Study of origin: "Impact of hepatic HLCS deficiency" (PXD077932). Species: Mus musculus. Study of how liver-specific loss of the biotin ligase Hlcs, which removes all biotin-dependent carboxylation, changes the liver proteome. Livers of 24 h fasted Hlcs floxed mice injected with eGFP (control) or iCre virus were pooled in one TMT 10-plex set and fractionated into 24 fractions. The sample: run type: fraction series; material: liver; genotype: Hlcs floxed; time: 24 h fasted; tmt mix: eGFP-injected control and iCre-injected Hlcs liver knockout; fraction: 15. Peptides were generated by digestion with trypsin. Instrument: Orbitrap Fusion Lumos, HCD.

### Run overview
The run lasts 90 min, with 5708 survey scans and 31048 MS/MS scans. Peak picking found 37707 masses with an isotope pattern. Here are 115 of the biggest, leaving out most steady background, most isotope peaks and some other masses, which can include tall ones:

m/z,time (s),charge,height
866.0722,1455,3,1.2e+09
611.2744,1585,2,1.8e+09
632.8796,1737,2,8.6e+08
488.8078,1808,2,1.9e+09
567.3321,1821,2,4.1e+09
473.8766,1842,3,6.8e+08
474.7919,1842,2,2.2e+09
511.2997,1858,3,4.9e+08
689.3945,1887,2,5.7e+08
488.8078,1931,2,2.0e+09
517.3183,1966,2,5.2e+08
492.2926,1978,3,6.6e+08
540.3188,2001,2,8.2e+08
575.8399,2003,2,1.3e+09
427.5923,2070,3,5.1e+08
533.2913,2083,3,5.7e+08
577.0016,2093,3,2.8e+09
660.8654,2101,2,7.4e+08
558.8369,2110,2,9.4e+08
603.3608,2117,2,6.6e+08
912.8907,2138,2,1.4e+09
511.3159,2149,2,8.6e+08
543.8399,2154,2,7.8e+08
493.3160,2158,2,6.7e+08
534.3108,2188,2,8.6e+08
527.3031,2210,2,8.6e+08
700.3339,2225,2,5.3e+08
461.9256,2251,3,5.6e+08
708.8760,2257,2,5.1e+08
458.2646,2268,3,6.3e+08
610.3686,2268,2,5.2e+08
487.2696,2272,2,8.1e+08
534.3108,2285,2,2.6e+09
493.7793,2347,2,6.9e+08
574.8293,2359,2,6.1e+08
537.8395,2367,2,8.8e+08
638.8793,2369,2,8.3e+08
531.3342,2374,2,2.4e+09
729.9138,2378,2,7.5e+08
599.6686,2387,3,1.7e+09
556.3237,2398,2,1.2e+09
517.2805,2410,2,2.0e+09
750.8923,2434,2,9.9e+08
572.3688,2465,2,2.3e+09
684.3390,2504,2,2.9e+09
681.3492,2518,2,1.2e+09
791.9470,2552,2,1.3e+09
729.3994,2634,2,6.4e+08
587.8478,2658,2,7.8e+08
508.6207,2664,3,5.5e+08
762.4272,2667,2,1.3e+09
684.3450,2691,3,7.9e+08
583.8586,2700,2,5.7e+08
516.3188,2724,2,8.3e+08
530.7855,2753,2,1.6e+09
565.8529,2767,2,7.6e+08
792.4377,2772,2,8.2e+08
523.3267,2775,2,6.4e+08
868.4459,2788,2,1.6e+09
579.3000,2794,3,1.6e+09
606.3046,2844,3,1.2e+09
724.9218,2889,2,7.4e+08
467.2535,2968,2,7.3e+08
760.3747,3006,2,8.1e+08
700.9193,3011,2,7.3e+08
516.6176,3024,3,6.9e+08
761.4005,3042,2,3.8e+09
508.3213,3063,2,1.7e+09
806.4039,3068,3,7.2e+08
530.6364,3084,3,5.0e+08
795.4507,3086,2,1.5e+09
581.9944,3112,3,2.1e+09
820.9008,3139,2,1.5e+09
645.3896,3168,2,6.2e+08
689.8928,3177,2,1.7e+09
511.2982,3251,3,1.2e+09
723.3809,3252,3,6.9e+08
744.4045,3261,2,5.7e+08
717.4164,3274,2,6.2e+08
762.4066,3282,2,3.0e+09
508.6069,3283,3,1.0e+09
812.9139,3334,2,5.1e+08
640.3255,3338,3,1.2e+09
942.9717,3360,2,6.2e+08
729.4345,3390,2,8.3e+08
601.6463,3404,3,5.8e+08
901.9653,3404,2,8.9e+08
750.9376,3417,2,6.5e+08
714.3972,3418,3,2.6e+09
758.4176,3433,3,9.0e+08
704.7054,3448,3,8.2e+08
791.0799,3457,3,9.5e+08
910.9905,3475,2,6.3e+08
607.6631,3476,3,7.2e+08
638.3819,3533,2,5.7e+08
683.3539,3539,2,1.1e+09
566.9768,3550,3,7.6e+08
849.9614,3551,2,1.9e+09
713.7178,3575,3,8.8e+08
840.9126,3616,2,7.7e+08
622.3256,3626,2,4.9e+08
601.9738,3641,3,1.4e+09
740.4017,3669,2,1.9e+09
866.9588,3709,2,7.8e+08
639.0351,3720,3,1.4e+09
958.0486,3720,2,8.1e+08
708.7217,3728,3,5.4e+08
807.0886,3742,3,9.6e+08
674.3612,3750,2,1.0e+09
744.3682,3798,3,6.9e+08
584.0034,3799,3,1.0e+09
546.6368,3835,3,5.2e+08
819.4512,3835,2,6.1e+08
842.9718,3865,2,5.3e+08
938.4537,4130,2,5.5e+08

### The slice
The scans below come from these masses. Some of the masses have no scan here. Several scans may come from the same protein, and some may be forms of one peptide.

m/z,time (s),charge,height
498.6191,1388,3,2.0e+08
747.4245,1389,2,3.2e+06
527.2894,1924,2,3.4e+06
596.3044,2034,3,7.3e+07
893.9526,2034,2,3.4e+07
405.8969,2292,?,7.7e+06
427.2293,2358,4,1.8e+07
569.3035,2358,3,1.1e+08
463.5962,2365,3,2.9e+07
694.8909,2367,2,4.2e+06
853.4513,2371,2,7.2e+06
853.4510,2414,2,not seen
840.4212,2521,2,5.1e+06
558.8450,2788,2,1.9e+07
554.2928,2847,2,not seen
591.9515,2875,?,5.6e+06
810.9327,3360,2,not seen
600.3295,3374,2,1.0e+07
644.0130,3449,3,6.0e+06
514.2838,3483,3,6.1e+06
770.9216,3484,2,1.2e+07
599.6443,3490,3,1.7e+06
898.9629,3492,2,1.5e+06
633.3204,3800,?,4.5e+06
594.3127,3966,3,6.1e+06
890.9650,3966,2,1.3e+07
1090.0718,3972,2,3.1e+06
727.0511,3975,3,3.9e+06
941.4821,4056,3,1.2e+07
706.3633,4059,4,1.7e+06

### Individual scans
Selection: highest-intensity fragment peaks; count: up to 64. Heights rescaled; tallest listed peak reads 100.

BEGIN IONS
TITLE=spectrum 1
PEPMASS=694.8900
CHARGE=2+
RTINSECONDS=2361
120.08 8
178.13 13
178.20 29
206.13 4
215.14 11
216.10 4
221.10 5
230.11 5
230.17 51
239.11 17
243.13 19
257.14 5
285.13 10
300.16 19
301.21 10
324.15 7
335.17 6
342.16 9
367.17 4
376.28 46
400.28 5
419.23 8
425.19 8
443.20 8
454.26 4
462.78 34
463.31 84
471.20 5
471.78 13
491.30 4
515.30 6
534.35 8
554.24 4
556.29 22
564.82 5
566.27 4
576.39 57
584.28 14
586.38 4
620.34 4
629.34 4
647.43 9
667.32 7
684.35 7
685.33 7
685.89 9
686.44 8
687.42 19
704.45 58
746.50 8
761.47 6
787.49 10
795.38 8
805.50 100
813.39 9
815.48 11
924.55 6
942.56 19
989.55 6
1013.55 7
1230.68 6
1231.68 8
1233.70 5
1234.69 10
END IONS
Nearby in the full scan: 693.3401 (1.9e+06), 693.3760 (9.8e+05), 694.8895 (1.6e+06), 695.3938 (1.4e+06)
Assignments: {"376.28": "y1", "463.31": "y2", "576.39": "y3", "704.45": "y4", "805.50": "y5", "942.56": "y6", "471.78": "y6²⁺", "243.13": "b2", "300.16": "b3", "584.28": "b5", "685.33": "b6", "813.39": "b7", "686.44": "y4-H2O", "687.42": "y4-NH3", "787.49": "y5-H2O", "924.55": "y6-H2O", "462.78": "y6-H2O²⁺", "564.82": "y8-H2O²⁺", "629.34": "y9-H2O²⁺", "566.27": "b5-H2O", "667.32": "b6-H2O", "795.38": "b7-H2O", "215.14": "a2", "556.29": "a5", "685.89": "prec-H2O²⁺", "221.10": "int. HT-H2O", "230.11": "int. TQ", "239.11": "int. HT", "257.14": "int. FH-CO", "285.13": "int. FH", "342.16": "int. GFH", "367.17": "int. HTQ", "443.20": "int. GFHT", "471.20": "int. EGFH", "120.08": "Imm-F", "230.17": "cleaved tag"}
Top hit: LEGFHTQISK[TMT6plex] - 99%
Source protein: Proteasome activator complex subunit 1 (Psme1, P97371)

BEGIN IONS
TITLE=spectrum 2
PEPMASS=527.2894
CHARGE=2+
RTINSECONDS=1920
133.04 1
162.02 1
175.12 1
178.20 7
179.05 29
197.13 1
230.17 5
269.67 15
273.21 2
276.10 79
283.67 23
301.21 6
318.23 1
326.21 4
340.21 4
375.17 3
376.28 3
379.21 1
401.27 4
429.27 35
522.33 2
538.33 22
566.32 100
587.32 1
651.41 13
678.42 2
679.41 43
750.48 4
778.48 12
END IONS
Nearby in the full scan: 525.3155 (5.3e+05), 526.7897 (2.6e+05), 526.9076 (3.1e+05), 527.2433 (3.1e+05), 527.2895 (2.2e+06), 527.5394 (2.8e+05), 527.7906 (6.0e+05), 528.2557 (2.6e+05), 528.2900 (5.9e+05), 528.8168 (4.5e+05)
Assignments: {"179.05": "y1", "276.10": "y2", "375.17": "y3", "301.21": "b1", "429.27": "b2", "566.32": "b3", "679.41": "b4", "340.21": "b4²⁺", "778.48": "b5", "273.21": "a1", "401.27": "a2", "538.33": "a3", "651.41": "a4", "750.48": "a5", "197.13": "int. VP", "379.21": "int. QHI", "133.04": "Imm-C(cam)", "230.17": "cleaved tag"}
Top hit: [TMT6plex]-AQHIVPC[Carbamidomethyl] - 99%
Source protein: Replication protein A 32 kDa subunit (Rpa2, Q62193)

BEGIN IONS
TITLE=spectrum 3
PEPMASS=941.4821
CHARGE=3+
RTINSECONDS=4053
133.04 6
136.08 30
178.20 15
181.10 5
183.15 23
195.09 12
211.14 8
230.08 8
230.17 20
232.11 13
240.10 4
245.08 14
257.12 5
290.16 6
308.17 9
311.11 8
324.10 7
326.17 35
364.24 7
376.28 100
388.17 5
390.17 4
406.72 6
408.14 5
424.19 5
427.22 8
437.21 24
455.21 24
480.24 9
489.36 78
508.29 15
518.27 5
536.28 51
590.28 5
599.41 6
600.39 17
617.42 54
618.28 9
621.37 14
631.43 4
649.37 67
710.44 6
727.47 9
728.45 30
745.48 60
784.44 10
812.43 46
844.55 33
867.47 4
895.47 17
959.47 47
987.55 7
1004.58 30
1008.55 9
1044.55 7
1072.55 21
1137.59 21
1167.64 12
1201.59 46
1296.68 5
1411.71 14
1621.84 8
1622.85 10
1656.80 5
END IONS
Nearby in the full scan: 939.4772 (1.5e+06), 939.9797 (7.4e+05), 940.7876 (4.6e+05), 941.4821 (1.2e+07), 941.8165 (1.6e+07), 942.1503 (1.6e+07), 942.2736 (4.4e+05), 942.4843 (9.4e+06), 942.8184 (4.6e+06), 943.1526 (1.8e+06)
Assignments: {"376.28": "y1", "489.36": "y2", "617.42": "y3", "745.48": "y4", "844.55": "y5", "1004.58": "y6", "1167.64": "y7", "1296.68": "y8", "1621.84": "y11", "195.09": "b2", "308.17": "b3", "437.21": "b4", "536.28": "b5", "649.37": "b6", "812.43": "b7", "406.72": "b7²⁺", "959.47": "b8", "480.24": "b8²⁺", "1072.55": "b9", "1201.59": "b10", "599.41": "y3-H2O", "600.39": "y3-NH3", "727.47": "y4-H2O", "728.45": "y4-NH3", "987.55": "y6-NH3", "290.16": "b3-H2O", "518.27": "b5-H2O", "895.47": "b8-CH4SO", "1008.55": "b9-CH4SO", "1137.59": "b10-CH4SO", "508.29": "a5", "621.37": "a6", "784.44": "a7", "1044.55": "a9", "1411.71": "prec²⁺", "183.15": "int. PI-CO", "211.14": "int. PI", "245.08": "int. DE", "257.12": "int. QQ", "311.11": "int. YM[Oxidation]", "324.10": "int. YC[Carbamidomethyl]", "326.17": "int. PID", "388.17": "int. C[Carbamidomethyl]VQ", "390.17": "int. M[Oxidation]IE", "408.14": "int. DEY", "424.19": "int. IYM[Oxidation]", "455.21": "int. EPID", "618.28": "int. PIDEY", "133.04": "Imm-C(cam)", "136.08": "Imm-Y", "230.17": "cleaved tag", "1622.85": "y11 isotope"}
Top hit: HGLEVIYM[Oxidation]IEPIDEYC[Carbamidomethyl]VQQLK[TMT6plex] - 99%
Source protein: Heat shock protein HSP 90-alpha (Hsp90aa1, P07901)

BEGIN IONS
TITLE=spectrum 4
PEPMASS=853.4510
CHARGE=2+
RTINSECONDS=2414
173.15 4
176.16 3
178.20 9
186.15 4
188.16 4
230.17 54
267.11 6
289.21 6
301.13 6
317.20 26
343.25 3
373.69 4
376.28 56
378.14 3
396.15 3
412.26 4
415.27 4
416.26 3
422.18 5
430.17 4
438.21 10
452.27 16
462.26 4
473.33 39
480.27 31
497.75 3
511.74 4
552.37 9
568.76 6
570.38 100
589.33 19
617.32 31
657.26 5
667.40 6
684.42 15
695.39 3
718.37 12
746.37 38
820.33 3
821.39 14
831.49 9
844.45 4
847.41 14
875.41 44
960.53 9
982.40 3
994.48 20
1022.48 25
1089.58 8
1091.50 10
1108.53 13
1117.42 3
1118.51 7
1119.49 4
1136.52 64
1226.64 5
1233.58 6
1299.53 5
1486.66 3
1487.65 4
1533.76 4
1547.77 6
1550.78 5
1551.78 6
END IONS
Assignments: {"376.28": "y1", "473.33": "y2", "570.38": "y3", "684.42": "y4", "831.49": "y5", "960.53": "y6", "1089.58": "y7", "1226.64": "y8", "317.20": "b1", "480.27": "b2", "617.32": "b3", "746.37": "b4", "875.41": "b5", "438.21": "b5²⁺", "1022.48": "b6", "511.74": "b6²⁺", "1136.52": "b7", "568.76": "b7²⁺", "1233.58": "b8", "552.37": "y3-H2O", "667.40": "y4-NH3", "462.26": "b2-H2O", "1118.51": "b7-H2O", "1119.49": "b7-NH3", "289.21": "a1", "452.27": "a2", "589.33": "a3", "718.37": "a4", "847.41": "a5", "994.48": "a6", "1108.53": "a7", "844.45": "prec-H2O²⁺", "267.11": "int. HE", "301.13": "int. YH", "378.14": "int. HEE-H2O", "396.15": "int. HEE", "430.17": "int. YHE", "230.17": "cleaved tag"}
Top hit: [TMT6plex]-SYHEEFNPPK[TMT6plex] - 99%
Source protein: Adenylate kinase 2, mitochondrial (Ak2, Q9WTP6)

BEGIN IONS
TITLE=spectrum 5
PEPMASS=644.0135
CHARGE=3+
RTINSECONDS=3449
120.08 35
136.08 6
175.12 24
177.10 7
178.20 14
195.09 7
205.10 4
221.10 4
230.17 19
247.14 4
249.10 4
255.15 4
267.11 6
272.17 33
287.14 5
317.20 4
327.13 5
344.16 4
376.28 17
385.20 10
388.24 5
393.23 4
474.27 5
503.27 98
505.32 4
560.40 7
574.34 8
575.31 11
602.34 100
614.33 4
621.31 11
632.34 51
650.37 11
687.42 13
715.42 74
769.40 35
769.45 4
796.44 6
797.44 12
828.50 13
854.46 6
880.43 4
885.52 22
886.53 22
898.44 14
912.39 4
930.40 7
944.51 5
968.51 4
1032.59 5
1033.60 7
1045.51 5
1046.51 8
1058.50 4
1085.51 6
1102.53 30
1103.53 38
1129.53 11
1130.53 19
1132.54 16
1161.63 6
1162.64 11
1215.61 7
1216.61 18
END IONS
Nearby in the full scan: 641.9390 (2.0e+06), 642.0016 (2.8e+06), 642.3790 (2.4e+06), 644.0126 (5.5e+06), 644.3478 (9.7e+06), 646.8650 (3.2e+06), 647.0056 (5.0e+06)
Assignments: {"175.12": "y1", "474.27": "y4", "575.31": "y5", "632.34": "y6", "769.40": "y7", "385.20": "y7²⁺", "898.44": "y8", "1045.51": "y9", "1102.53": "y10", "1215.61": "y11", "317.20": "b1", "388.24": "b2", "503.27": "b3", "602.34": "b4", "715.42": "b5", "828.50": "b6", "885.52": "b7", "1032.59": "b8", "1161.63": "b9", "287.14": "y2-NH3", "614.33": "y6-H2O", "880.43": "y8-H2O", "1085.51": "y10-NH3", "574.34": "a4", "687.42": "a5", "177.10": "int. GF-CO", "195.09": "int. HG", "205.10": "int. GF", "249.10": "int. EH-H2O", "267.11": "int. EH", "120.08": "Imm-F", "230.17": "cleaved tag", "886.53": "b7 isotope", "1103.53": "y10 isotope"}
Top hit: [TMT6plex]-SADVIIGFEHGTAVER - 99%
Source protein: Bile salt export pump (Abcb11, Q9QY30)

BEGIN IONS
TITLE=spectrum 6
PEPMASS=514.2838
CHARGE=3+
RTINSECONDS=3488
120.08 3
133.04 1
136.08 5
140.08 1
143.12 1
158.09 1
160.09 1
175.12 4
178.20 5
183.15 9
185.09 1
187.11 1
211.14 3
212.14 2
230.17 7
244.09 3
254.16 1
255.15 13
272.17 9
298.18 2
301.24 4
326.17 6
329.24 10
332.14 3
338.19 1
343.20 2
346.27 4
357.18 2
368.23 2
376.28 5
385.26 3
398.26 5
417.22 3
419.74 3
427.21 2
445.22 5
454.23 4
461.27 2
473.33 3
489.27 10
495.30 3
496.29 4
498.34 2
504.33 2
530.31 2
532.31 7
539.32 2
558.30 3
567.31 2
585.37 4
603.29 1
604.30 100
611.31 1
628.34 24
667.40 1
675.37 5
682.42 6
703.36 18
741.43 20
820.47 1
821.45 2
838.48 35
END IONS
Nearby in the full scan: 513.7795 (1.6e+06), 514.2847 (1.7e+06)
Assignments: {"175.12": "y1", "272.17": "y2", "385.26": "y3", "628.34": "y5", "741.43": "y6", "838.48": "y7", "419.74": "y7²⁺", "329.24": "b1", "489.27": "b2", "604.30": "b3", "703.36": "b4", "158.09": "y1-NH3", "254.16": "y2-H2O", "255.15": "y2-NH3", "368.23": "y3-NH3", "495.30": "y4-H2O", "496.29": "y4-NH3", "611.31": "y5-NH3", "820.47": "y7-H2O", "821.45": "y7-NH3", "301.24": "a1", "461.27": "a2", "675.37": "a4", "183.15": "int. PL-CO", "211.14": "int. PL", "244.09": "int. DQ", "326.17": "int. PLD", "357.18": "int. LDQ", "454.23": "int. PLDQ", "567.31": "int. PLDQL", "133.04": "Imm-C(cam)", "230.17": "cleaved tag"}
Top hit: [TMT6plex]-VC[Carbamidomethyl]DVPLDQLPR - 99%
Source protein: Bisphosphoglycerate mutase (Bpgm, P15327)

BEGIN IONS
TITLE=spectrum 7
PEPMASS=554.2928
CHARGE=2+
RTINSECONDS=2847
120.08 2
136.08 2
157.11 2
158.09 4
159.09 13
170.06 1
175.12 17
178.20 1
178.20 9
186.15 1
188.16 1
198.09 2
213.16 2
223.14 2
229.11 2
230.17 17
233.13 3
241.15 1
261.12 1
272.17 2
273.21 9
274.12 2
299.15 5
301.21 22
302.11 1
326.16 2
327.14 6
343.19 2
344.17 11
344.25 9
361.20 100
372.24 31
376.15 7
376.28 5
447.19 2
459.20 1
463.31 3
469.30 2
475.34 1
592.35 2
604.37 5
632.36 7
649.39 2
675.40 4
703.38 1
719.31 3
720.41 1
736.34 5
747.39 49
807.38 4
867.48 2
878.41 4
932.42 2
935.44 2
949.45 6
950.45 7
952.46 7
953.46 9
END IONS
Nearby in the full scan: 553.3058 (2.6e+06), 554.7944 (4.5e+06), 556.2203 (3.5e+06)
Assignments: {"175.12": "y1", "361.20": "y2", "736.34": "y5", "807.38": "y6", "301.21": "b1", "372.24": "b2", "469.30": "b3", "632.36": "b4", "747.39": "b5", "157.11": "y1-H2O", "158.09": "y1-NH3", "343.19": "y2-H2O", "344.17": "y2-NH3", "459.20": "y3-NH3", "719.31": "y5-NH3", "273.21": "a1", "344.25": "a2", "604.37": "a4", "233.13": "int. PY-CO", "261.12": "int. PY", "274.12": "int. DW-CO", "302.11": "int. DW", "376.15": "int. PYD", "447.19": "int. APYD", "136.08": "Imm-Y", "159.09": "Imm-W", "230.17": "cleaved tag"}
Top hit: [TMT6plex]-AAPYDWR - 99%
Source protein: Phosphatidylcholine-sterol acyltransferase (Lcat, P16301)

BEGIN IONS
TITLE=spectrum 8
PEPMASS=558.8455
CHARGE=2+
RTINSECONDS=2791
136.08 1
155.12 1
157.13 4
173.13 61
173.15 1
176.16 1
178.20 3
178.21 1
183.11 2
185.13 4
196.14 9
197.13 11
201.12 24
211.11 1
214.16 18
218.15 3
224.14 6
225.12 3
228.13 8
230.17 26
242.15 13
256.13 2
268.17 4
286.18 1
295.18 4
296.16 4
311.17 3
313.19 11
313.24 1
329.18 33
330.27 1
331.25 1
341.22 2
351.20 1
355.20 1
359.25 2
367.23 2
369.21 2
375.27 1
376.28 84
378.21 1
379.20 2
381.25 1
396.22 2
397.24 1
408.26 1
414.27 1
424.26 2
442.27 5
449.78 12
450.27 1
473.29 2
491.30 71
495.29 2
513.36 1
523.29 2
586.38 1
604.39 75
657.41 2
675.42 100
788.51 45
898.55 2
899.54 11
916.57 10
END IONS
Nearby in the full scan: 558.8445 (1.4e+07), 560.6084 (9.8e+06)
Assignments: {"376.28": "y1", "491.30": "y2", "604.39": "y3", "675.42": "y4", "788.51": "y5", "916.57": "y6", "201.12": "b2", "329.18": "b3", "442.27": "b4", "359.25": "y1-NH3", "473.29": "y2-H2O", "586.38": "y3-H2O", "657.41": "y4-H2O", "898.55": "y6-H2O", "899.54": "y6-NH3", "449.78": "y6-H2O²⁺", "450.27": "y6-NH3²⁺", "183.11": "b2-H2O", "311.17": "b3-H2O", "424.26": "b4-H2O", "495.29": "b5-H2O", "173.13": "a2", "414.27": "a4", "157.13": "int. LA-CO", "185.13": "int. LA", "214.16": "int. QL-CO", "228.13": "int. VQ", "242.15": "int. QL", "313.19": "int. QLA", "341.22": "int. VQL", "230.17": "cleaved tag"}
Top hit: TVQLALDK[TMT6plex] - 99%
Source protein: Bile salt export pump (Abcb11, Q9QY30)

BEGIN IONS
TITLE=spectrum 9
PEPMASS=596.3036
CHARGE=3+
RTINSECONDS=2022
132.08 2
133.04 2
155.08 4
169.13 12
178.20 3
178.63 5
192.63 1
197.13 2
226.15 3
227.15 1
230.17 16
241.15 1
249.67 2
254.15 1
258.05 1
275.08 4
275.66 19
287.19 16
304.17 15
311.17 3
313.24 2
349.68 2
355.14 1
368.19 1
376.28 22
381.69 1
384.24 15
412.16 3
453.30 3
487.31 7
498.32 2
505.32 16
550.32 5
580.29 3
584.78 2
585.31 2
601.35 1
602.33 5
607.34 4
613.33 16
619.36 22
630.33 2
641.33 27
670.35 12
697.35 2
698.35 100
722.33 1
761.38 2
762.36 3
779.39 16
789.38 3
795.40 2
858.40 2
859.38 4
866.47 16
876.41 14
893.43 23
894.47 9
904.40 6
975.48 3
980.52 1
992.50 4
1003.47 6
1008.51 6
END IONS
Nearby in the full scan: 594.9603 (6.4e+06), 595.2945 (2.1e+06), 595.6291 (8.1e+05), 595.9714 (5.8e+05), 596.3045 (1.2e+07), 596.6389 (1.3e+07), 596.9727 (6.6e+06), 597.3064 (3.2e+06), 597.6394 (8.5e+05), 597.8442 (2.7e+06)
Assignments: {"376.28": "y1", "505.32": "y2", "619.36": "y3", "779.39": "y4", "893.43": "y5", "992.50": "y6", "287.19": "b1", "384.24": "b2", "641.33": "b4", "698.35": "b5", "795.40": "b6", "894.47": "b7", "1008.51": "b8", "487.31": "y2-H2O", "601.35": "y3-H2O", "602.33": "y3-NH3", "761.38": "y4-H2O", "762.36": "y4-NH3", "381.69": "y4-NH3²⁺", "876.41": "y5-NH3", "975.48": "y6-NH3", "453.30": "a3", "613.33": "a4", "670.35": "a5", "866.47": "a7", "980.52": "a8", "155.08": "int. GP", "169.13": "int. PV-CO", "197.13": "int. PV", "254.15": "int. GPV", "275.08": "int. NC[Carbamidomethyl]", "311.17": "int. PVN", "355.14": "int. PPC[Carbamidomethyl]", "368.19": "int. GPVN", "412.16": "int. PPC[Carbamidomethyl]G", "133.04": "Imm-C(cam)", "230.17": "cleaved tag"}
Top hit: [TMT6plex]-GPPC[Carbamidomethyl]GPVNC[Carbamidomethyl]NEK[TMT6plex] - 99%
Source protein: Proteasome activator complex subunit 1 (Psme1, P97371)

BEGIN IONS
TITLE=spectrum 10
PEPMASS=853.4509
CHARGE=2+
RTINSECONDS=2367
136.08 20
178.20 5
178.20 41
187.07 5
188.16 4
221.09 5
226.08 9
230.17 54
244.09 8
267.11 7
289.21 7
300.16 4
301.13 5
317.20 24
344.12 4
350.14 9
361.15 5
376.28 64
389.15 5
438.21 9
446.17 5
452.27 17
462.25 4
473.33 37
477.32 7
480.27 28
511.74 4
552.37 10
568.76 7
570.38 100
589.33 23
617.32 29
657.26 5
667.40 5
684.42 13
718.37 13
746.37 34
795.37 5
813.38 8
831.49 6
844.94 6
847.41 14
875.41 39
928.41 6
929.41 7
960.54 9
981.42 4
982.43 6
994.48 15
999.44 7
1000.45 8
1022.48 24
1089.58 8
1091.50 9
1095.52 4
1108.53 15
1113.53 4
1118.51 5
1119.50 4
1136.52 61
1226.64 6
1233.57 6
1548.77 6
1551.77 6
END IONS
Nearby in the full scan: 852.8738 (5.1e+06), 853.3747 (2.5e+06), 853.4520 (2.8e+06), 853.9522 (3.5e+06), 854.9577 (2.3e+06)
Same precursor as scan 4. Recurring here: that scan's y1, y2, y3, y4, y5, y6, y7 and y8.
Assignments: {"376.28": "y1", "473.33": "y2", "570.38": "y3", "684.42": "y4", "831.49": "y5", "960.54": "y6", "1089.58": "y7", "1226.64": "y8", "317.20": "b1", "480.27": "b2", "617.32": "b3", "746.37": "b4", "875.41": "b5", "438.21": "b5²⁺", "1022.48": "b6", "511.74": "b6²⁺", "1136.52": "b7", "568.76": "b7²⁺", "1233.57": "b8", "552.37": "y3-H2O", "667.40": "y4-NH3", "462.25": "b2-H2O", "1118.51": "b7-H2O", "1119.50": "b7-NH3", "289.21": "a1", "452.27": "a2", "589.33": "a3", "718.37": "a4", "847.41": "a5", "994.48": "a6", "1108.53": "a7", "844.94": "prec-NH3²⁺", "267.11": "int. HE", "301.13": "int. YH", "136.08": "Imm-Y", "230.17": "cleaved tag"}
Top hit: [TMT6plex]-SYHEEFNPPK[TMT6plex] - 99%
Source protein: Adenylate kinase 2, mitochondrial (Ak2, Q9WTP6)

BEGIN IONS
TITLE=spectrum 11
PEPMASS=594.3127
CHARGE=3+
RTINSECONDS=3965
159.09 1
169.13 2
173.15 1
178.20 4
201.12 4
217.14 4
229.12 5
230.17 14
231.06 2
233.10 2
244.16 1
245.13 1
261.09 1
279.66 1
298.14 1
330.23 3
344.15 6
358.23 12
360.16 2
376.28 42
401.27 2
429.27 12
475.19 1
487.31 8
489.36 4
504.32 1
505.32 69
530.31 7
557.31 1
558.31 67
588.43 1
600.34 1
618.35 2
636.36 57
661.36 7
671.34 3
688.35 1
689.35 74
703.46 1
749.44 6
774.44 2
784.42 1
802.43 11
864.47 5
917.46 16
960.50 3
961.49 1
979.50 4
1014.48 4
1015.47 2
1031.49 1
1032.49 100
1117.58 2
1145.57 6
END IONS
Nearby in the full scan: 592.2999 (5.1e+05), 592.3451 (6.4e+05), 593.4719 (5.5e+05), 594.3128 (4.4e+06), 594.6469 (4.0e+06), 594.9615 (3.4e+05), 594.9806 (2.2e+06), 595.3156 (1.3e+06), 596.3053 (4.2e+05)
Assignments: {"376.28": "y1", "505.32": "y2", "636.36": "y3", "749.44": "y4", "864.47": "y5", "979.50": "y6", "358.23": "b1", "429.27": "b2", "558.31": "b3", "689.35": "b4", "802.43": "b5", "917.46": "b6", "1032.49": "b7", "1145.57": "b8", "487.31": "y2-H2O", "244.16": "y2-H2O²⁺", "618.35": "y3-H2O", "961.49": "y6-H2O", "671.34": "b4-H2O", "784.42": "b5-H2O", "1014.48": "b7-H2O", "1015.47": "b7-NH3", "330.23": "a1", "401.27": "a2", "530.31": "a3", "661.36": "a4", "774.44": "a5", "1117.58": "a8", "201.12": "int. LD-CO", "217.14": "int. ML-CO", "229.12": "int. LD", "231.06": "int. DD", "233.10": "int. EM-CO", "245.13": "int. ML", "261.09": "int. EM", "344.15": "int. LDD", "360.16": "int. MLD", "475.19": "int. MLDD", "230.17": "cleaved tag"}
Top hit: [TMT6plex]-QAEMLDDLMEK[TMT6plex] - 99%
Source protein: Adenylate kinase 2, mitochondrial (Ak2, Q9WTP6)

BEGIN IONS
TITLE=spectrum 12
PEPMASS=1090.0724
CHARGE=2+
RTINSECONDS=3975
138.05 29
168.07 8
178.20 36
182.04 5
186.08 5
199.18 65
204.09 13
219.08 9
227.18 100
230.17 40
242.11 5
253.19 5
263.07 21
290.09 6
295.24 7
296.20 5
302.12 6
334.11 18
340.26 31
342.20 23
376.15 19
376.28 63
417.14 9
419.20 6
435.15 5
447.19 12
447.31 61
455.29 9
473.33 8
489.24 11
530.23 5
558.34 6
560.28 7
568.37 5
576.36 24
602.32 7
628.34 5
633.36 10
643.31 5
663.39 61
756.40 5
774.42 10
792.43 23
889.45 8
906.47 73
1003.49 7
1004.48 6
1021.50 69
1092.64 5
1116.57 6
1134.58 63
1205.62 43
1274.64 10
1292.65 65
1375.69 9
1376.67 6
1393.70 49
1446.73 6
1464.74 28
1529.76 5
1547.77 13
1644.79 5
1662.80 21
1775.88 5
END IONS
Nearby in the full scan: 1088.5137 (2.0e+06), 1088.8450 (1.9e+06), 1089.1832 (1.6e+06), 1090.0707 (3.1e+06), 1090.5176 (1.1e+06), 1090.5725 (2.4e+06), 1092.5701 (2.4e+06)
Assignments: {"376.28": "y1", "447.31": "y2", "576.36": "y3", "663.39": "y4", "792.43": "y5", "906.47": "y6", "1021.50": "y7", "1134.58": "y8", "1205.62": "y9", "1292.65": "y10", "1393.70": "y11", "1464.74": "y12", "227.18": "b2", "340.26": "b3", "568.37": "b5", "558.34": "y3-H2O", "774.42": "y5-H2O", "889.45": "y6-NH3", "1003.49": "y7-H2O", "1004.48": "y7-NH3", "1116.57": "y8-H2O", "1274.64": "y10-H2O", "1375.69": "y11-H2O", "1376.67": "y11-NH3", "1446.73": "y12-H2O", "1547.77": "y13-CH4SO", "1662.80": "y14-CH4SO", "1775.88": "y15-CH4SO", "199.18": "a2", "219.08": "int. M[Oxidation]A", "263.07": "int. DM[Oxidation]", "334.11": "int. DM[Oxidation]A", "342.20": "int. LLD", "376.15": "int. LDM[Oxidation]", "435.15": "int. DM[Oxidation]AT", "447.19": "int. LDM[Oxidation]A", "455.29": "int. LLLD", "489.24": "int. LLDM[Oxidation]", "230.17": "cleaved tag"}
Top hit: ILLLDM[Oxidation]ATSALDNESEAK[TMT6plex] - 99%
Source protein: Bile salt export pump (Abcb11, Q9QY30)

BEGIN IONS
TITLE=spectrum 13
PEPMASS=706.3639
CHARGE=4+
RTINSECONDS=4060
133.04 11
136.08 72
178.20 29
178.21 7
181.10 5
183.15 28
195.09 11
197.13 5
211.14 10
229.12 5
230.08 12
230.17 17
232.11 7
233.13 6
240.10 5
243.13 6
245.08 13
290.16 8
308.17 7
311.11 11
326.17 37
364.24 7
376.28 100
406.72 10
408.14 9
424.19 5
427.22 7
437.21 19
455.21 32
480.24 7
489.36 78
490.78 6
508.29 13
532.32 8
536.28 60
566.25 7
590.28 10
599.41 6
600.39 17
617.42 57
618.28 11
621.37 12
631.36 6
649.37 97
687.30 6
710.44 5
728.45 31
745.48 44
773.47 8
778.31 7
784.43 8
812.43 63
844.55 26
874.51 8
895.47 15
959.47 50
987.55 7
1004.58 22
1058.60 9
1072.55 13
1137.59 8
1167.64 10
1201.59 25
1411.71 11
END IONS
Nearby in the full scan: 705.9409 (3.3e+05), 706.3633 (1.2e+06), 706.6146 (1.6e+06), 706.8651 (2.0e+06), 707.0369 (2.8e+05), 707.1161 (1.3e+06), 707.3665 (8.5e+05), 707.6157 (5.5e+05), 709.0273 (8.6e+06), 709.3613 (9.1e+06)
The same neutral mass as scan 3, in a different charge state and at about the same time. Recurring here: that scan's b10, y1, y2, y3, y4, y5, y6 and y7.
Assignments: {"376.28": "y1", "489.36": "y2", "617.42": "y3", "745.48": "y4", "844.55": "y5", "1004.58": "y6", "1167.64": "y7", "195.09": "b2", "308.17": "b3", "437.21": "b4", "536.28": "b5", "649.37": "b6", "812.43": "b7", "406.72": "b7²⁺", "959.47": "b8", "480.24": "b8²⁺", "1072.55": "b9", "1201.59": "b10", "599.41": "y3-H2O", "600.39": "y3-NH3", "728.45": "y4-NH3", "987.55": "y6-NH3", "290.16": "b3-H2O", "631.36": "b6-H2O", "895.47": "b8-CH4SO", "1137.59": "b10-CH4SO", "508.29": "a5", "621.37": "a6", "784.43": "a7", "183.15": "int. PI-CO", "211.14": "int. PI", "229.12": "int. EV", "243.13": "int. LE", "245.08": "int. DE", "311.11": "int. YM[Oxidation]", "326.17": "int. PID", "408.14": "int. DEY", "424.19": "int. IYM[Oxidation]", "455.21": "int. EPID", "618.28": "int. PIDEY", "778.31": "int. PIDEYC[Carbamidomethyl]", "133.04": "Imm-C(cam)", "136.08": "Imm-Y", "230.17": "cleaved tag"}
Top hit: HGLEVIYM[Oxidation]IEPIDEYC[Carbamidomethyl]VQQLK[TMT6plex] - 99%
Source protein: Heat shock protein HSP 90-alpha (Hsp90aa1, P07901)

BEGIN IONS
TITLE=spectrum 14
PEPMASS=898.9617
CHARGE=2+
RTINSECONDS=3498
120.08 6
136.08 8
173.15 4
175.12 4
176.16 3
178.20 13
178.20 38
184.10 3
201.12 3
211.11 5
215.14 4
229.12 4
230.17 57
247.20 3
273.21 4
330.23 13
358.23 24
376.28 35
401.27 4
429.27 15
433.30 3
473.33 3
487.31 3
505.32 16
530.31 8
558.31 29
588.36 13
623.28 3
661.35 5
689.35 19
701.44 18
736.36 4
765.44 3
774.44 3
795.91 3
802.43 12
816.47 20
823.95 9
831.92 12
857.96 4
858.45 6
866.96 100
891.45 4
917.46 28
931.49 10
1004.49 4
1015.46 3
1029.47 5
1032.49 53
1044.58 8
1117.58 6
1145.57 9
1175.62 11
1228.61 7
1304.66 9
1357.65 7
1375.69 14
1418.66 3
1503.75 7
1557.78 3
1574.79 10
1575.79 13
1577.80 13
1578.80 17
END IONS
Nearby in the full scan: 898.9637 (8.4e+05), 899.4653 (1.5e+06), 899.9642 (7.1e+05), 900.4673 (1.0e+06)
Compared with scan 11, this peptide measures about 15.99 Da heavier. Shared peaks include scan 11's b3, b4, b5, b6, b7, b8, y1 and y2. Moved by the same mass: scan 11's y4 to 765.44.
Assignments: {"376.28": "y1", "505.32": "y2", "765.44": "y4", "358.23": "b1", "429.27": "b2", "558.31": "b3", "689.35": "b4", "802.43": "b5", "917.46": "b6", "1032.49": "b7", "1145.57": "b8", "487.31": "y2-H2O", "588.36": "y3-CH4SO", "701.44": "y4-CH4SO", "816.47": "y5-CH4SO", "931.49": "y6-CH4SO", "1044.58": "y7-CH4SO", "1175.62": "y8-CH4SO", "1304.66": "y9-CH4SO", "1375.69": "y10-CH4SO", "1015.46": "b7-NH3", "1228.61": "b9-CH4SO", "1357.65": "b10-CH4SO", "330.23": "a1", "401.27": "a2", "530.31": "a3", "661.35": "a4", "774.44": "a5", "1004.49": "a7", "1117.58": "a8", "866.96": "prec-CH4SO²⁺", "230.17": "cleaved tag"}
Top hit: [TMT6plex]-QAEMLDDLM[Oxidation]EK[TMT6plex] - 99%
Source protein: Adenylate kinase 2, mitochondrial (Ak2, Q9WTP6)

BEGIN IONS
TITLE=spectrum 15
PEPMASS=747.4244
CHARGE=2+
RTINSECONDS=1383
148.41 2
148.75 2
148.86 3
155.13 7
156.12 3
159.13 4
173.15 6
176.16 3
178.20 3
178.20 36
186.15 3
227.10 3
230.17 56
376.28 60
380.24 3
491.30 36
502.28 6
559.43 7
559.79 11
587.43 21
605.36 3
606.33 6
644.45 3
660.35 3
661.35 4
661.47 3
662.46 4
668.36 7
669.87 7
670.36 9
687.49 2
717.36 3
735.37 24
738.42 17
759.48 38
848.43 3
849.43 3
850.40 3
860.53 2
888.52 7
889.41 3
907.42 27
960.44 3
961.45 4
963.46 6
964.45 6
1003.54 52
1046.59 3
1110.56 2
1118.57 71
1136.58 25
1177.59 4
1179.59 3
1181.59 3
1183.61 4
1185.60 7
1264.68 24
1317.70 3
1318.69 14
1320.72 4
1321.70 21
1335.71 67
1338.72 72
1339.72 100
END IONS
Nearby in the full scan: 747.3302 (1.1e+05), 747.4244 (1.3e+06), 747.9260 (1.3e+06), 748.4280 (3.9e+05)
Assignments: {"376.28": "y1", "491.30": "y2", "606.33": "y3", "735.37": "y4", "850.40": "y5", "907.42": "y6", "587.43": "b1", "644.45": "b2", "759.48": "b3", "888.52": "b4", "1003.54": "b5", "502.28": "b5²⁺", "1118.57": "b6", "559.79": "b6²⁺", "717.36": "y4-H2O", "889.41": "y6-H2O", "559.43": "a1", "860.53": "a4", "738.42": "prec-H2O²⁺", "230.17": "cleaved tag"}
Top hit: [TMT6plex]-K[TMT6plex]GDEDDK[TMT6plex] - 99%
Source protein: Proteasome activator complex subunit 1 (Psme1, P97371)

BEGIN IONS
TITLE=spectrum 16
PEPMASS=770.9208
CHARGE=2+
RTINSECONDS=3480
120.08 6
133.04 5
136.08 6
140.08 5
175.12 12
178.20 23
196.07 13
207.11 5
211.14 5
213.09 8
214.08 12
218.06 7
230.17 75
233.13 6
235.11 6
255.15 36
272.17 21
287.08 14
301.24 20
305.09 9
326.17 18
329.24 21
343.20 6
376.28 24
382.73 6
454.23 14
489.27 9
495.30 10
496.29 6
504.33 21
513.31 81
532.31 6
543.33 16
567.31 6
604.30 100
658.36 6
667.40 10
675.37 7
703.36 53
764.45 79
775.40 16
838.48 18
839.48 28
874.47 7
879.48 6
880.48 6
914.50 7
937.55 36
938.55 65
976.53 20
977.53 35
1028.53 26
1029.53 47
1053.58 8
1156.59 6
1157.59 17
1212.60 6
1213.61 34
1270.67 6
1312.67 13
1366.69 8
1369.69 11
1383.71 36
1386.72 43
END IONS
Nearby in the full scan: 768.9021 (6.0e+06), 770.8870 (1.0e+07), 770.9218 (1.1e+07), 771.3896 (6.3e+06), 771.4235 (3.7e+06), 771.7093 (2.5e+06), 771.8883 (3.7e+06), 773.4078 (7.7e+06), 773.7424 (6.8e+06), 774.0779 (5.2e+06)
The same neutral mass as scan 6, in a different charge state and at about the same time. Shared peaks include that scan's b1, b2, b3, b4, y1, y2 and y7.
Assignments: {"175.12": "y1", "272.17": "y2", "513.31": "y4", "838.48": "y7", "937.55": "y8", "1212.60": "y10", "329.24": "b1", "489.27": "b2", "604.30": "b3", "703.36": "b4", "1028.53": "b7", "1156.59": "b8", "255.15": "y2-NH3", "495.30": "y4-H2O", "496.29": "y4-NH3", "301.24": "a1", "675.37": "a4", "326.17": "int. PLD", "454.23": "int. PLDQ", "567.31": "int. PLDQL", "133.04": "Imm-C(cam)", "230.17": "cleaved tag"}
Top hit: [TMT6plex]-VC[Carbamidomethyl]DVPLDQLPR - 99%
Source protein: Bisphosphoglycerate mutase (Bpgm, P15327)

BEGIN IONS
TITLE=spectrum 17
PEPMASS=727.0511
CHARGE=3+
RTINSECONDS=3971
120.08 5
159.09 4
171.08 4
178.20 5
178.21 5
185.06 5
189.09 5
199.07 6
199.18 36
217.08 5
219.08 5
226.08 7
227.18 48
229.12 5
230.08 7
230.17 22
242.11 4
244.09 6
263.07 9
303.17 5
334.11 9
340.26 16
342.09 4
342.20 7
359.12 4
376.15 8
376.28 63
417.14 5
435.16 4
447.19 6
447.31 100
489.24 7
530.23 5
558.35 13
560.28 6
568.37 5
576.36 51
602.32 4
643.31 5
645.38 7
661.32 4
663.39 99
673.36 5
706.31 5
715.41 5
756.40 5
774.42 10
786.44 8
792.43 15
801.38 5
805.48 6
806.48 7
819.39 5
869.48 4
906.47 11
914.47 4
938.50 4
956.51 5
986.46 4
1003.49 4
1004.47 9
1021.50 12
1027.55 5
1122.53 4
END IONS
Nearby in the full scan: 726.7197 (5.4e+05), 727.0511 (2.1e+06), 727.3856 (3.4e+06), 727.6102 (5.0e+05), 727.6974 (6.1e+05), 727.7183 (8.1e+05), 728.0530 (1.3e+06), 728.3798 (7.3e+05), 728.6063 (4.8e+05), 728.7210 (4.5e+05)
The same neutral mass as scan 12, in a different charge state and at about the same time. Recurring here: that scan's b5, y1, y2, y3, y4, y5, y6 and y7.
Assignments: {"376.28": "y1", "447.31": "y2", "576.36": "y3", "663.39": "y4", "792.43": "y5", "906.47": "y6", "1021.50": "y7", "227.18": "b2", "340.26": "b3", "568.37": "b5", "715.41": "b6", "786.44": "b7", "558.35": "y3-H2O", "645.38": "y4-H2O", "774.42": "y5-H2O", "1003.49": "y7-H2O", "1004.47": "y7-NH3", "869.48": "b8-H2O", "956.51": "b9-H2O", "1027.55": "b10-H2O", "199.18": "a2", "171.08": "int. TS-H2O", "189.09": "int. TS", "199.07": "int. ES-H2O", "217.08": "int. ES", "219.08": "int. M[Oxidation]A", "226.08": "int. NE-H2O", "229.12": "int. LD", "230.08": "int. DN", "244.09": "int. NE", "263.07": "int. DM[Oxidation]", "334.11": "int. DM[Oxidation]A", "342.20": "int. LLD", "359.12": "int. DNE", "376.15": "int. LDM[Oxidation]", "435.16": "int. DM[Oxidation]AT", "447.19": "int. LDM[Oxidation]A", "489.24": "int. LLDM[Oxidation]", "230.17": "cleaved tag"}
Top hit: ILLLDM[Oxidation]ATSALDNESEAK[TMT6plex] - 99%
Source protein: Bile salt export pump (Abcb11, Q9QY30)

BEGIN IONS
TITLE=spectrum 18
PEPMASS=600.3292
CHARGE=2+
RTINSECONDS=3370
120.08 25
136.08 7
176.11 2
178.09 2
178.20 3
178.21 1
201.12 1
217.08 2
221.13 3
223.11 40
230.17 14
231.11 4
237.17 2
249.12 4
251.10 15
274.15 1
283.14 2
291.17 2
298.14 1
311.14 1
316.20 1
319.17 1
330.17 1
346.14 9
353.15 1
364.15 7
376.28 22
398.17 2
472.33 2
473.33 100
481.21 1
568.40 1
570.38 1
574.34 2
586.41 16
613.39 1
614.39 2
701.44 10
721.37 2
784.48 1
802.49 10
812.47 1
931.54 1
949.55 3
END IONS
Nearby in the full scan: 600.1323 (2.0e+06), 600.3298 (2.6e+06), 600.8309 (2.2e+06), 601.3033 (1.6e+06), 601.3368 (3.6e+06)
Assignments: {"376.28": "y1", "473.33": "y2", "586.41": "y3", "701.44": "y4", "802.49": "y5", "949.55": "y6", "251.10": "b2", "398.17": "b3", "568.40": "y3-H2O", "784.48": "y5-H2O", "931.54": "y6-H2O", "481.21": "b4-H2O", "223.11": "a2", "217.08": "int. TD", "221.13": "int. FT-CO", "231.11": "int. FT-H2O", "249.12": "int. FT", "283.14": "int. YF-CO", "311.14": "int. YF", "330.17": "int. TDL", "346.14": "int. FTD-H2O", "364.15": "int. FTD", "120.08": "Imm-F", "136.08": "Imm-Y", "230.17": "cleaved tag"}
Top hit: SYFTDLPK[TMT6plex] - 99%
Source protein: Lanosterol synthase (Lss, Q8BLN5)

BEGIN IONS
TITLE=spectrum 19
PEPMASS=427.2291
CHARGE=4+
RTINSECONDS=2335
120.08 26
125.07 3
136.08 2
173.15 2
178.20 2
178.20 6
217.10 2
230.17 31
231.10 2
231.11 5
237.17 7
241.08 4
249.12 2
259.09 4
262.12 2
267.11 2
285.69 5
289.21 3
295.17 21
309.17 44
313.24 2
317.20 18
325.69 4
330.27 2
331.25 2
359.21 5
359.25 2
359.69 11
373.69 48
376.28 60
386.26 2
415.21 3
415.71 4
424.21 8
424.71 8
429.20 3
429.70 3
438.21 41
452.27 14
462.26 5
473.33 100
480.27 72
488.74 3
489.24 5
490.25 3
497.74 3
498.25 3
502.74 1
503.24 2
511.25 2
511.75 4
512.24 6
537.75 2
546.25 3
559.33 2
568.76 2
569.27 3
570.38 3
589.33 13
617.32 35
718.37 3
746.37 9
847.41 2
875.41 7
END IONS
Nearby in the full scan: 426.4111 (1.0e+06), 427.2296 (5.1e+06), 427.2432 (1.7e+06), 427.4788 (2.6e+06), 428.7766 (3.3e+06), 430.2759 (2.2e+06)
The same neutral mass as scan 10, in a different charge state. The peaks in common include that scan's b4, b5, b5²⁺, b6²⁺, b7²⁺, y1, y2 and y3.
Assignments: {"376.28": "y1", "473.33": "y2", "237.17": "y2²⁺", "570.38": "y3", "285.69": "y3²⁺", "317.20": "b1", "480.27": "b2", "617.32": "b3", "309.17": "b3²⁺", "746.37": "b4", "373.69": "b4²⁺", "875.41": "b5", "438.21": "b5²⁺", "511.75": "b6²⁺", "568.76": "b7²⁺", "359.25": "y1-NH3", "462.26": "b2-H2O", "429.20": "b5-H2O²⁺", "502.74": "b6-H2O²⁺", "289.21": "a1", "452.27": "a2", "589.33": "a3", "718.37": "a4", "847.41": "a5", "231.10": "int. EE-CO", "241.08": "int. EE-H2O", "259.09": "int. EE", "262.12": "int. FN", "267.11": "int. HE", "120.08": "Imm-F", "136.08": "Imm-Y", "230.17": "cleaved tag", "429.70": "b5-H2O²⁺ isotope"}
Top hit: [TMT6plex]-SYHEEFNPPK[TMT6plex] - 99%
Source protein: Adenylate kinase 2, mitochondrial (Ak2, Q9WTP6)

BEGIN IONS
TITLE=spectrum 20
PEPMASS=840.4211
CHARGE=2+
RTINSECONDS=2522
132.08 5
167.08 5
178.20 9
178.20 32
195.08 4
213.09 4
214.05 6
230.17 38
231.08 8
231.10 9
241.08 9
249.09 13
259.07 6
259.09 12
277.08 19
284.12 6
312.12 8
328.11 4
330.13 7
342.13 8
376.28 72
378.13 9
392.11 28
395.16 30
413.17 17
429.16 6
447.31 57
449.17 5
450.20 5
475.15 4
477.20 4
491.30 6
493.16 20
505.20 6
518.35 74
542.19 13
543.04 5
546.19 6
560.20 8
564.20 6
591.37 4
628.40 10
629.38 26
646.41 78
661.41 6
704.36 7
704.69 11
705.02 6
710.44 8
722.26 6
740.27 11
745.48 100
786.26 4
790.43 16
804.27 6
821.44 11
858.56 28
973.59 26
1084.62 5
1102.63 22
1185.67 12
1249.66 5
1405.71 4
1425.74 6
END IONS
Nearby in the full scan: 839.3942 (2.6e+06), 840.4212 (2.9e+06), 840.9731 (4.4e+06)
Assignments: {"376.28": "y1", "447.31": "y2", "518.35": "y3", "646.41": "y4", "745.48": "y5", "858.56": "y6", "973.59": "y7", "1102.63": "y8", "1249.66": "y9", "259.09": "b2", "330.13": "b3", "628.40": "y4-H2O", "629.38": "y4-NH3", "1084.62": "y8-H2O", "1185.67": "y9-CH4SO", "241.08": "b2-H2O", "312.12": "b3-H2O", "413.17": "b4-H2O", "560.20": "b5-H2O", "804.27": "b7-H2O", "231.10": "a2", "231.08": "int. TM[Oxidation]-H2O", "249.09": "int. TM[Oxidation]", "259.07": "int. M[Oxidation]E-H2O", "277.08": "int. M[Oxidation]E", "378.13": "int. TM[Oxidation]E", "392.11": "int. M[Oxidation]ED", "449.17": "int. EATM[Oxidation]", "493.16": "int. TM[Oxidation]ED", "505.20": "int. M[Oxidation]EDI", "230.17": "cleaved tag"}
Top hit: EEATM[Oxidation]EDIVQAAK[TMT6plex] - 99%
Source protein: Bile salt export pump (Abcb11, Q9QY30)

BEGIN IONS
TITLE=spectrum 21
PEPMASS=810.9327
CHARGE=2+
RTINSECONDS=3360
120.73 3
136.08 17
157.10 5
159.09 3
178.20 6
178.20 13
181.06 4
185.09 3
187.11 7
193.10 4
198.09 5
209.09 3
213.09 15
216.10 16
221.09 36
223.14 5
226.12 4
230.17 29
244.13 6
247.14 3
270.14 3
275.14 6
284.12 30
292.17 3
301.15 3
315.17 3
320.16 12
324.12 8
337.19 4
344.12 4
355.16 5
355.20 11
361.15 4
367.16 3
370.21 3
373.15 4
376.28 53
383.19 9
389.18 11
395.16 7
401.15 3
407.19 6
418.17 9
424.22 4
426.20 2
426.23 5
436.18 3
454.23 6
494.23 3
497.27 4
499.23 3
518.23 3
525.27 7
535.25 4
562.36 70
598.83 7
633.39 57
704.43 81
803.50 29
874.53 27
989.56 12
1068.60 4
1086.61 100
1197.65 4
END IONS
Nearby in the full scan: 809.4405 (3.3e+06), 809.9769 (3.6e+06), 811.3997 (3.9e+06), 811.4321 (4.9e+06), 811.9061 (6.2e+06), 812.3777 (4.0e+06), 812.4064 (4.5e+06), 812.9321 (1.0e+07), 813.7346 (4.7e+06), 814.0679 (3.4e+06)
Assignments: {"376.28": "y1", "562.36": "y2", "633.39": "y3", "704.43": "y4", "803.50": "y5", "874.53": "y6", "989.56": "y7", "1086.61": "y8", "221.09": "b2", "320.16": "b3", "407.19": "b4", "535.25": "b5", "1068.60": "y8-H2O", "1197.65": "y9-NH3", "598.83": "y9-H2O²⁺", "389.18": "b4-H2O", "518.23": "b5-NH3", "193.10": "a2", "292.17": "a3", "157.10": "int. GV", "185.09": "int. PD-CO", "187.11": "int. VS", "198.09": "int. SQ-H2O", "213.09": "int. PD", "216.10": "int. SQ", "226.12": "int. QP", "244.13": "int. GVS", "284.12": "int. PDA", "315.17": "int. VSQ", "383.19": "int. PDAV", "454.23": "int. PDAVA", "525.27": "int. PDAVAA", "136.08": "Imm-Y", "159.09": "Imm-W", "230.17": "cleaved tag"}
Top hit: YGVSQPDAVAAWK[TMT6plex] - 99%
Source protein: Alpha-N-acetylglucosaminidase (Naglu, O88325)

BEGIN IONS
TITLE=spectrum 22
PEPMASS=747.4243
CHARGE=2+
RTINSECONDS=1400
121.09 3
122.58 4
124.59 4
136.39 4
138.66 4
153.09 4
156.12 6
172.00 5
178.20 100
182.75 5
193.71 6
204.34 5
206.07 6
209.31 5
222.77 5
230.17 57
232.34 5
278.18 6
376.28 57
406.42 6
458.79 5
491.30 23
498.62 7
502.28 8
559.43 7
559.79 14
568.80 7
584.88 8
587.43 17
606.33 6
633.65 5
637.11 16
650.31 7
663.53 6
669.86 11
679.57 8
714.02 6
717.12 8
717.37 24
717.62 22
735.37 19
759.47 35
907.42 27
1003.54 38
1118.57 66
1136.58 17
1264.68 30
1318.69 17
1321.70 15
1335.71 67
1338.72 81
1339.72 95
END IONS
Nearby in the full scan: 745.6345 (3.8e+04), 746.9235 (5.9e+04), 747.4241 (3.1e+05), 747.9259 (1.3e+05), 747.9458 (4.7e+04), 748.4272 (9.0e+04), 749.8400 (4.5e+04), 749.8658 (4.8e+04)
The same precursor as scan 15 and at about the same time. Recurring here: scan 15's b5²⁺, b6, b6²⁺, y1, y2, y3, y4 and y6.
Assignments: {"376.28": "y1", "491.30": "y2", "606.33": "y3", "735.37": "y4", "907.42": "y6", "587.43": "b1", "759.47": "b3", "1003.54": "b5", "502.28": "b5²⁺", "1118.57": "b6", "559.79": "b6²⁺", "717.37": "y4-H2O", "559.43": "a1", "230.17": "cleaved tag"}
Top hit: [TMT6plex]-K[TMT6plex]GDEDDK[TMT6plex] - 95%
Source protein: Proteasome activator complex subunit 1 (Psme1, P97371)

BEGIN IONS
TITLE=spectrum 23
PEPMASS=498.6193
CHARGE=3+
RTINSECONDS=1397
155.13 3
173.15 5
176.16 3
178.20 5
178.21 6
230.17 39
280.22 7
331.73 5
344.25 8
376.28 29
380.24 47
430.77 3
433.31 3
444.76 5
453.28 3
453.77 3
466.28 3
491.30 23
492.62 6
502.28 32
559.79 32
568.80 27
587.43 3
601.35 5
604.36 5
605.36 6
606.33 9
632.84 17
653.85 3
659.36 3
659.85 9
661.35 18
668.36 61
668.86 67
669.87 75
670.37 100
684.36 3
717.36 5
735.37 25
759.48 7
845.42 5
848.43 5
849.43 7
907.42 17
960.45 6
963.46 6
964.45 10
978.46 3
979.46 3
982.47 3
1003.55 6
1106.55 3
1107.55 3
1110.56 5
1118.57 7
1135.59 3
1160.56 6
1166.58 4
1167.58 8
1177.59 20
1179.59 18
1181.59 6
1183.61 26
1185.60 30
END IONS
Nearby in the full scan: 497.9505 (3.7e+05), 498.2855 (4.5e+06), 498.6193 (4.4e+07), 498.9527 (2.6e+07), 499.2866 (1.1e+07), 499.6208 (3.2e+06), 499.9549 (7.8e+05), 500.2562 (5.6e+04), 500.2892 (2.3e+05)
Same neutral mass as scan 15, in a different charge state and at about the same time. Shared peaks include scan 15's b5²⁺, b6, b6²⁺, y1, y2, y3, y4 and y6.
Assignments: {"376.28": "y1", "491.30": "y2", "606.33": "y3", "735.37": "y4", "907.42": "y6", "587.43": "b1", "759.48": "b3", "380.24": "b3²⁺", "444.76": "b4²⁺", "1003.55": "b5", "502.28": "b5²⁺", "1118.57": "b6", "559.79": "b6²⁺", "717.36": "y4-H2O", "492.62": "prec-H2O³⁺", "230.17": "cleaved tag"}
Top hit: [TMT6plex]-K[TMT6plex]GDEDDK[TMT6plex] - 99%
Source protein: Proteasome activator complex subunit 1 (Psme1, P97371)

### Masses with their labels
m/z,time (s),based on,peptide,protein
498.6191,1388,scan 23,[TMT6plex]-K[TMT6plex]GDEDDK[TMT6plex],Psme1
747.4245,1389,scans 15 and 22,[TMT6plex]-K[TMT6plex]GDEDDK[TMT6plex],Psme1
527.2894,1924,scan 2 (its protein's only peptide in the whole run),[TMT6plex]-AQHIVPC[Carbamidomethyl],Rpa2 (rests on one peptide)
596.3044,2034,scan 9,[TMT6plex]-GPPC[Carbamidomethyl]GPVNC[Carbamidomethyl]NEK[TMT6plex],Psme1
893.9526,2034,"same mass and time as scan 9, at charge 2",[TMT6plex]-GPPC[Carbamidomethyl]GPVNC[Carbamidomethyl]NEK[TMT6plex],Psme1
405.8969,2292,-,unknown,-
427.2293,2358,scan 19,[TMT6plex]-SYHEEFNPPK[TMT6plex],Ak2
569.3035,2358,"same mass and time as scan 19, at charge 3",[TMT6plex]-SYHEEFNPPK[TMT6plex],Ak2
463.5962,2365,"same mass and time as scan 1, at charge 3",LEGFHTQISK[TMT6plex],Psme1
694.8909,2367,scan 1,LEGFHTQISK[TMT6plex],Psme1
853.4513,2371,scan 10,[TMT6plex]-SYHEEFNPPK[TMT6plex],Ak2
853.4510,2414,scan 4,[TMT6plex]-SYHEEFNPPK[TMT6plex],Ak2
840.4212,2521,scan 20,EEATM[Oxidation]EDIVQAAK[TMT6plex],Abcb11
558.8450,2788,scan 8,TVQLALDK[TMT6plex],Abcb11
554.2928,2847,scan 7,[TMT6plex]-AAPYDWR,Lcat
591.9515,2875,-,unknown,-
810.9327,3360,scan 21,YGVSQPDAVAAWK[TMT6plex],Naglu
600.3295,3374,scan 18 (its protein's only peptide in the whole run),SYFTDLPK[TMT6plex],Lss (rests on one peptide)
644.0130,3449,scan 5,[TMT6plex]-SADVIIGFEHGTAVER,Abcb11
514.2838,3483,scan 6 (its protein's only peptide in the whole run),[TMT6plex]-VC[Carbamidomethyl]DVPLDQLPR,Bpgm (rests on one peptide)
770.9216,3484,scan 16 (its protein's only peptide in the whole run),[TMT6plex]-VC[Carbamidomethyl]DVPLDQLPR,Bpgm (rests on one peptide)
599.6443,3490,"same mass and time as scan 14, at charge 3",[TMT6plex]-QAEMLDDLM[Oxidation]EK[TMT6plex],Ak2
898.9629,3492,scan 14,[TMT6plex]-QAEMLDDLM[Oxidation]EK[TMT6plex],Ak2
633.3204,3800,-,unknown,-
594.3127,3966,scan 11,[TMT6plex]-QAEMLDDLMEK[TMT6plex],Ak2
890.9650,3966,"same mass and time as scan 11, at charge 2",[TMT6plex]-QAEMLDDLMEK[TMT6plex],Ak2
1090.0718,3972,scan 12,ILLLDM[Oxidation]ATSALDNESEAK[TMT6plex],Abcb11
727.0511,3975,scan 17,ILLLDM[Oxidation]ATSALDNESEAK[TMT6plex],Abcb11
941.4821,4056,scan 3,HGLEVIYM[Oxidation]IEPIDEYC[Carbamidomethyl]VQQLK[TMT6plex],Hsp90aa1
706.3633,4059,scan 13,HGLEVIYM[Oxidation]IEPIDEYC[Carbamidomethyl]VQQLK[TMT6plex],Hsp90aa1

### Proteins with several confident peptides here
- Scans 1, 9, 15, 22 and 23: 3 peptides of Proteasome activator complex subunit 1 (Psme1, P97371). These scans cover residues 91-109 and 167-176 of its 249 residues.
- Scans 4, 10, 11, 14 and 19: 2 peptides of Adenylate kinase 2, mitochondrial (Ak2, Q9WTP6). These scans cover residues 107-117 and 151-160 of its 239 residues.
- Scans 5, 8, 12, 17 and 20: 4 peptides of Bile salt export pump (Abcb11, Q9QY30). These scans cover residues 521-533, 579-596, 622-637 and 1256-1263 of its 1321 residues.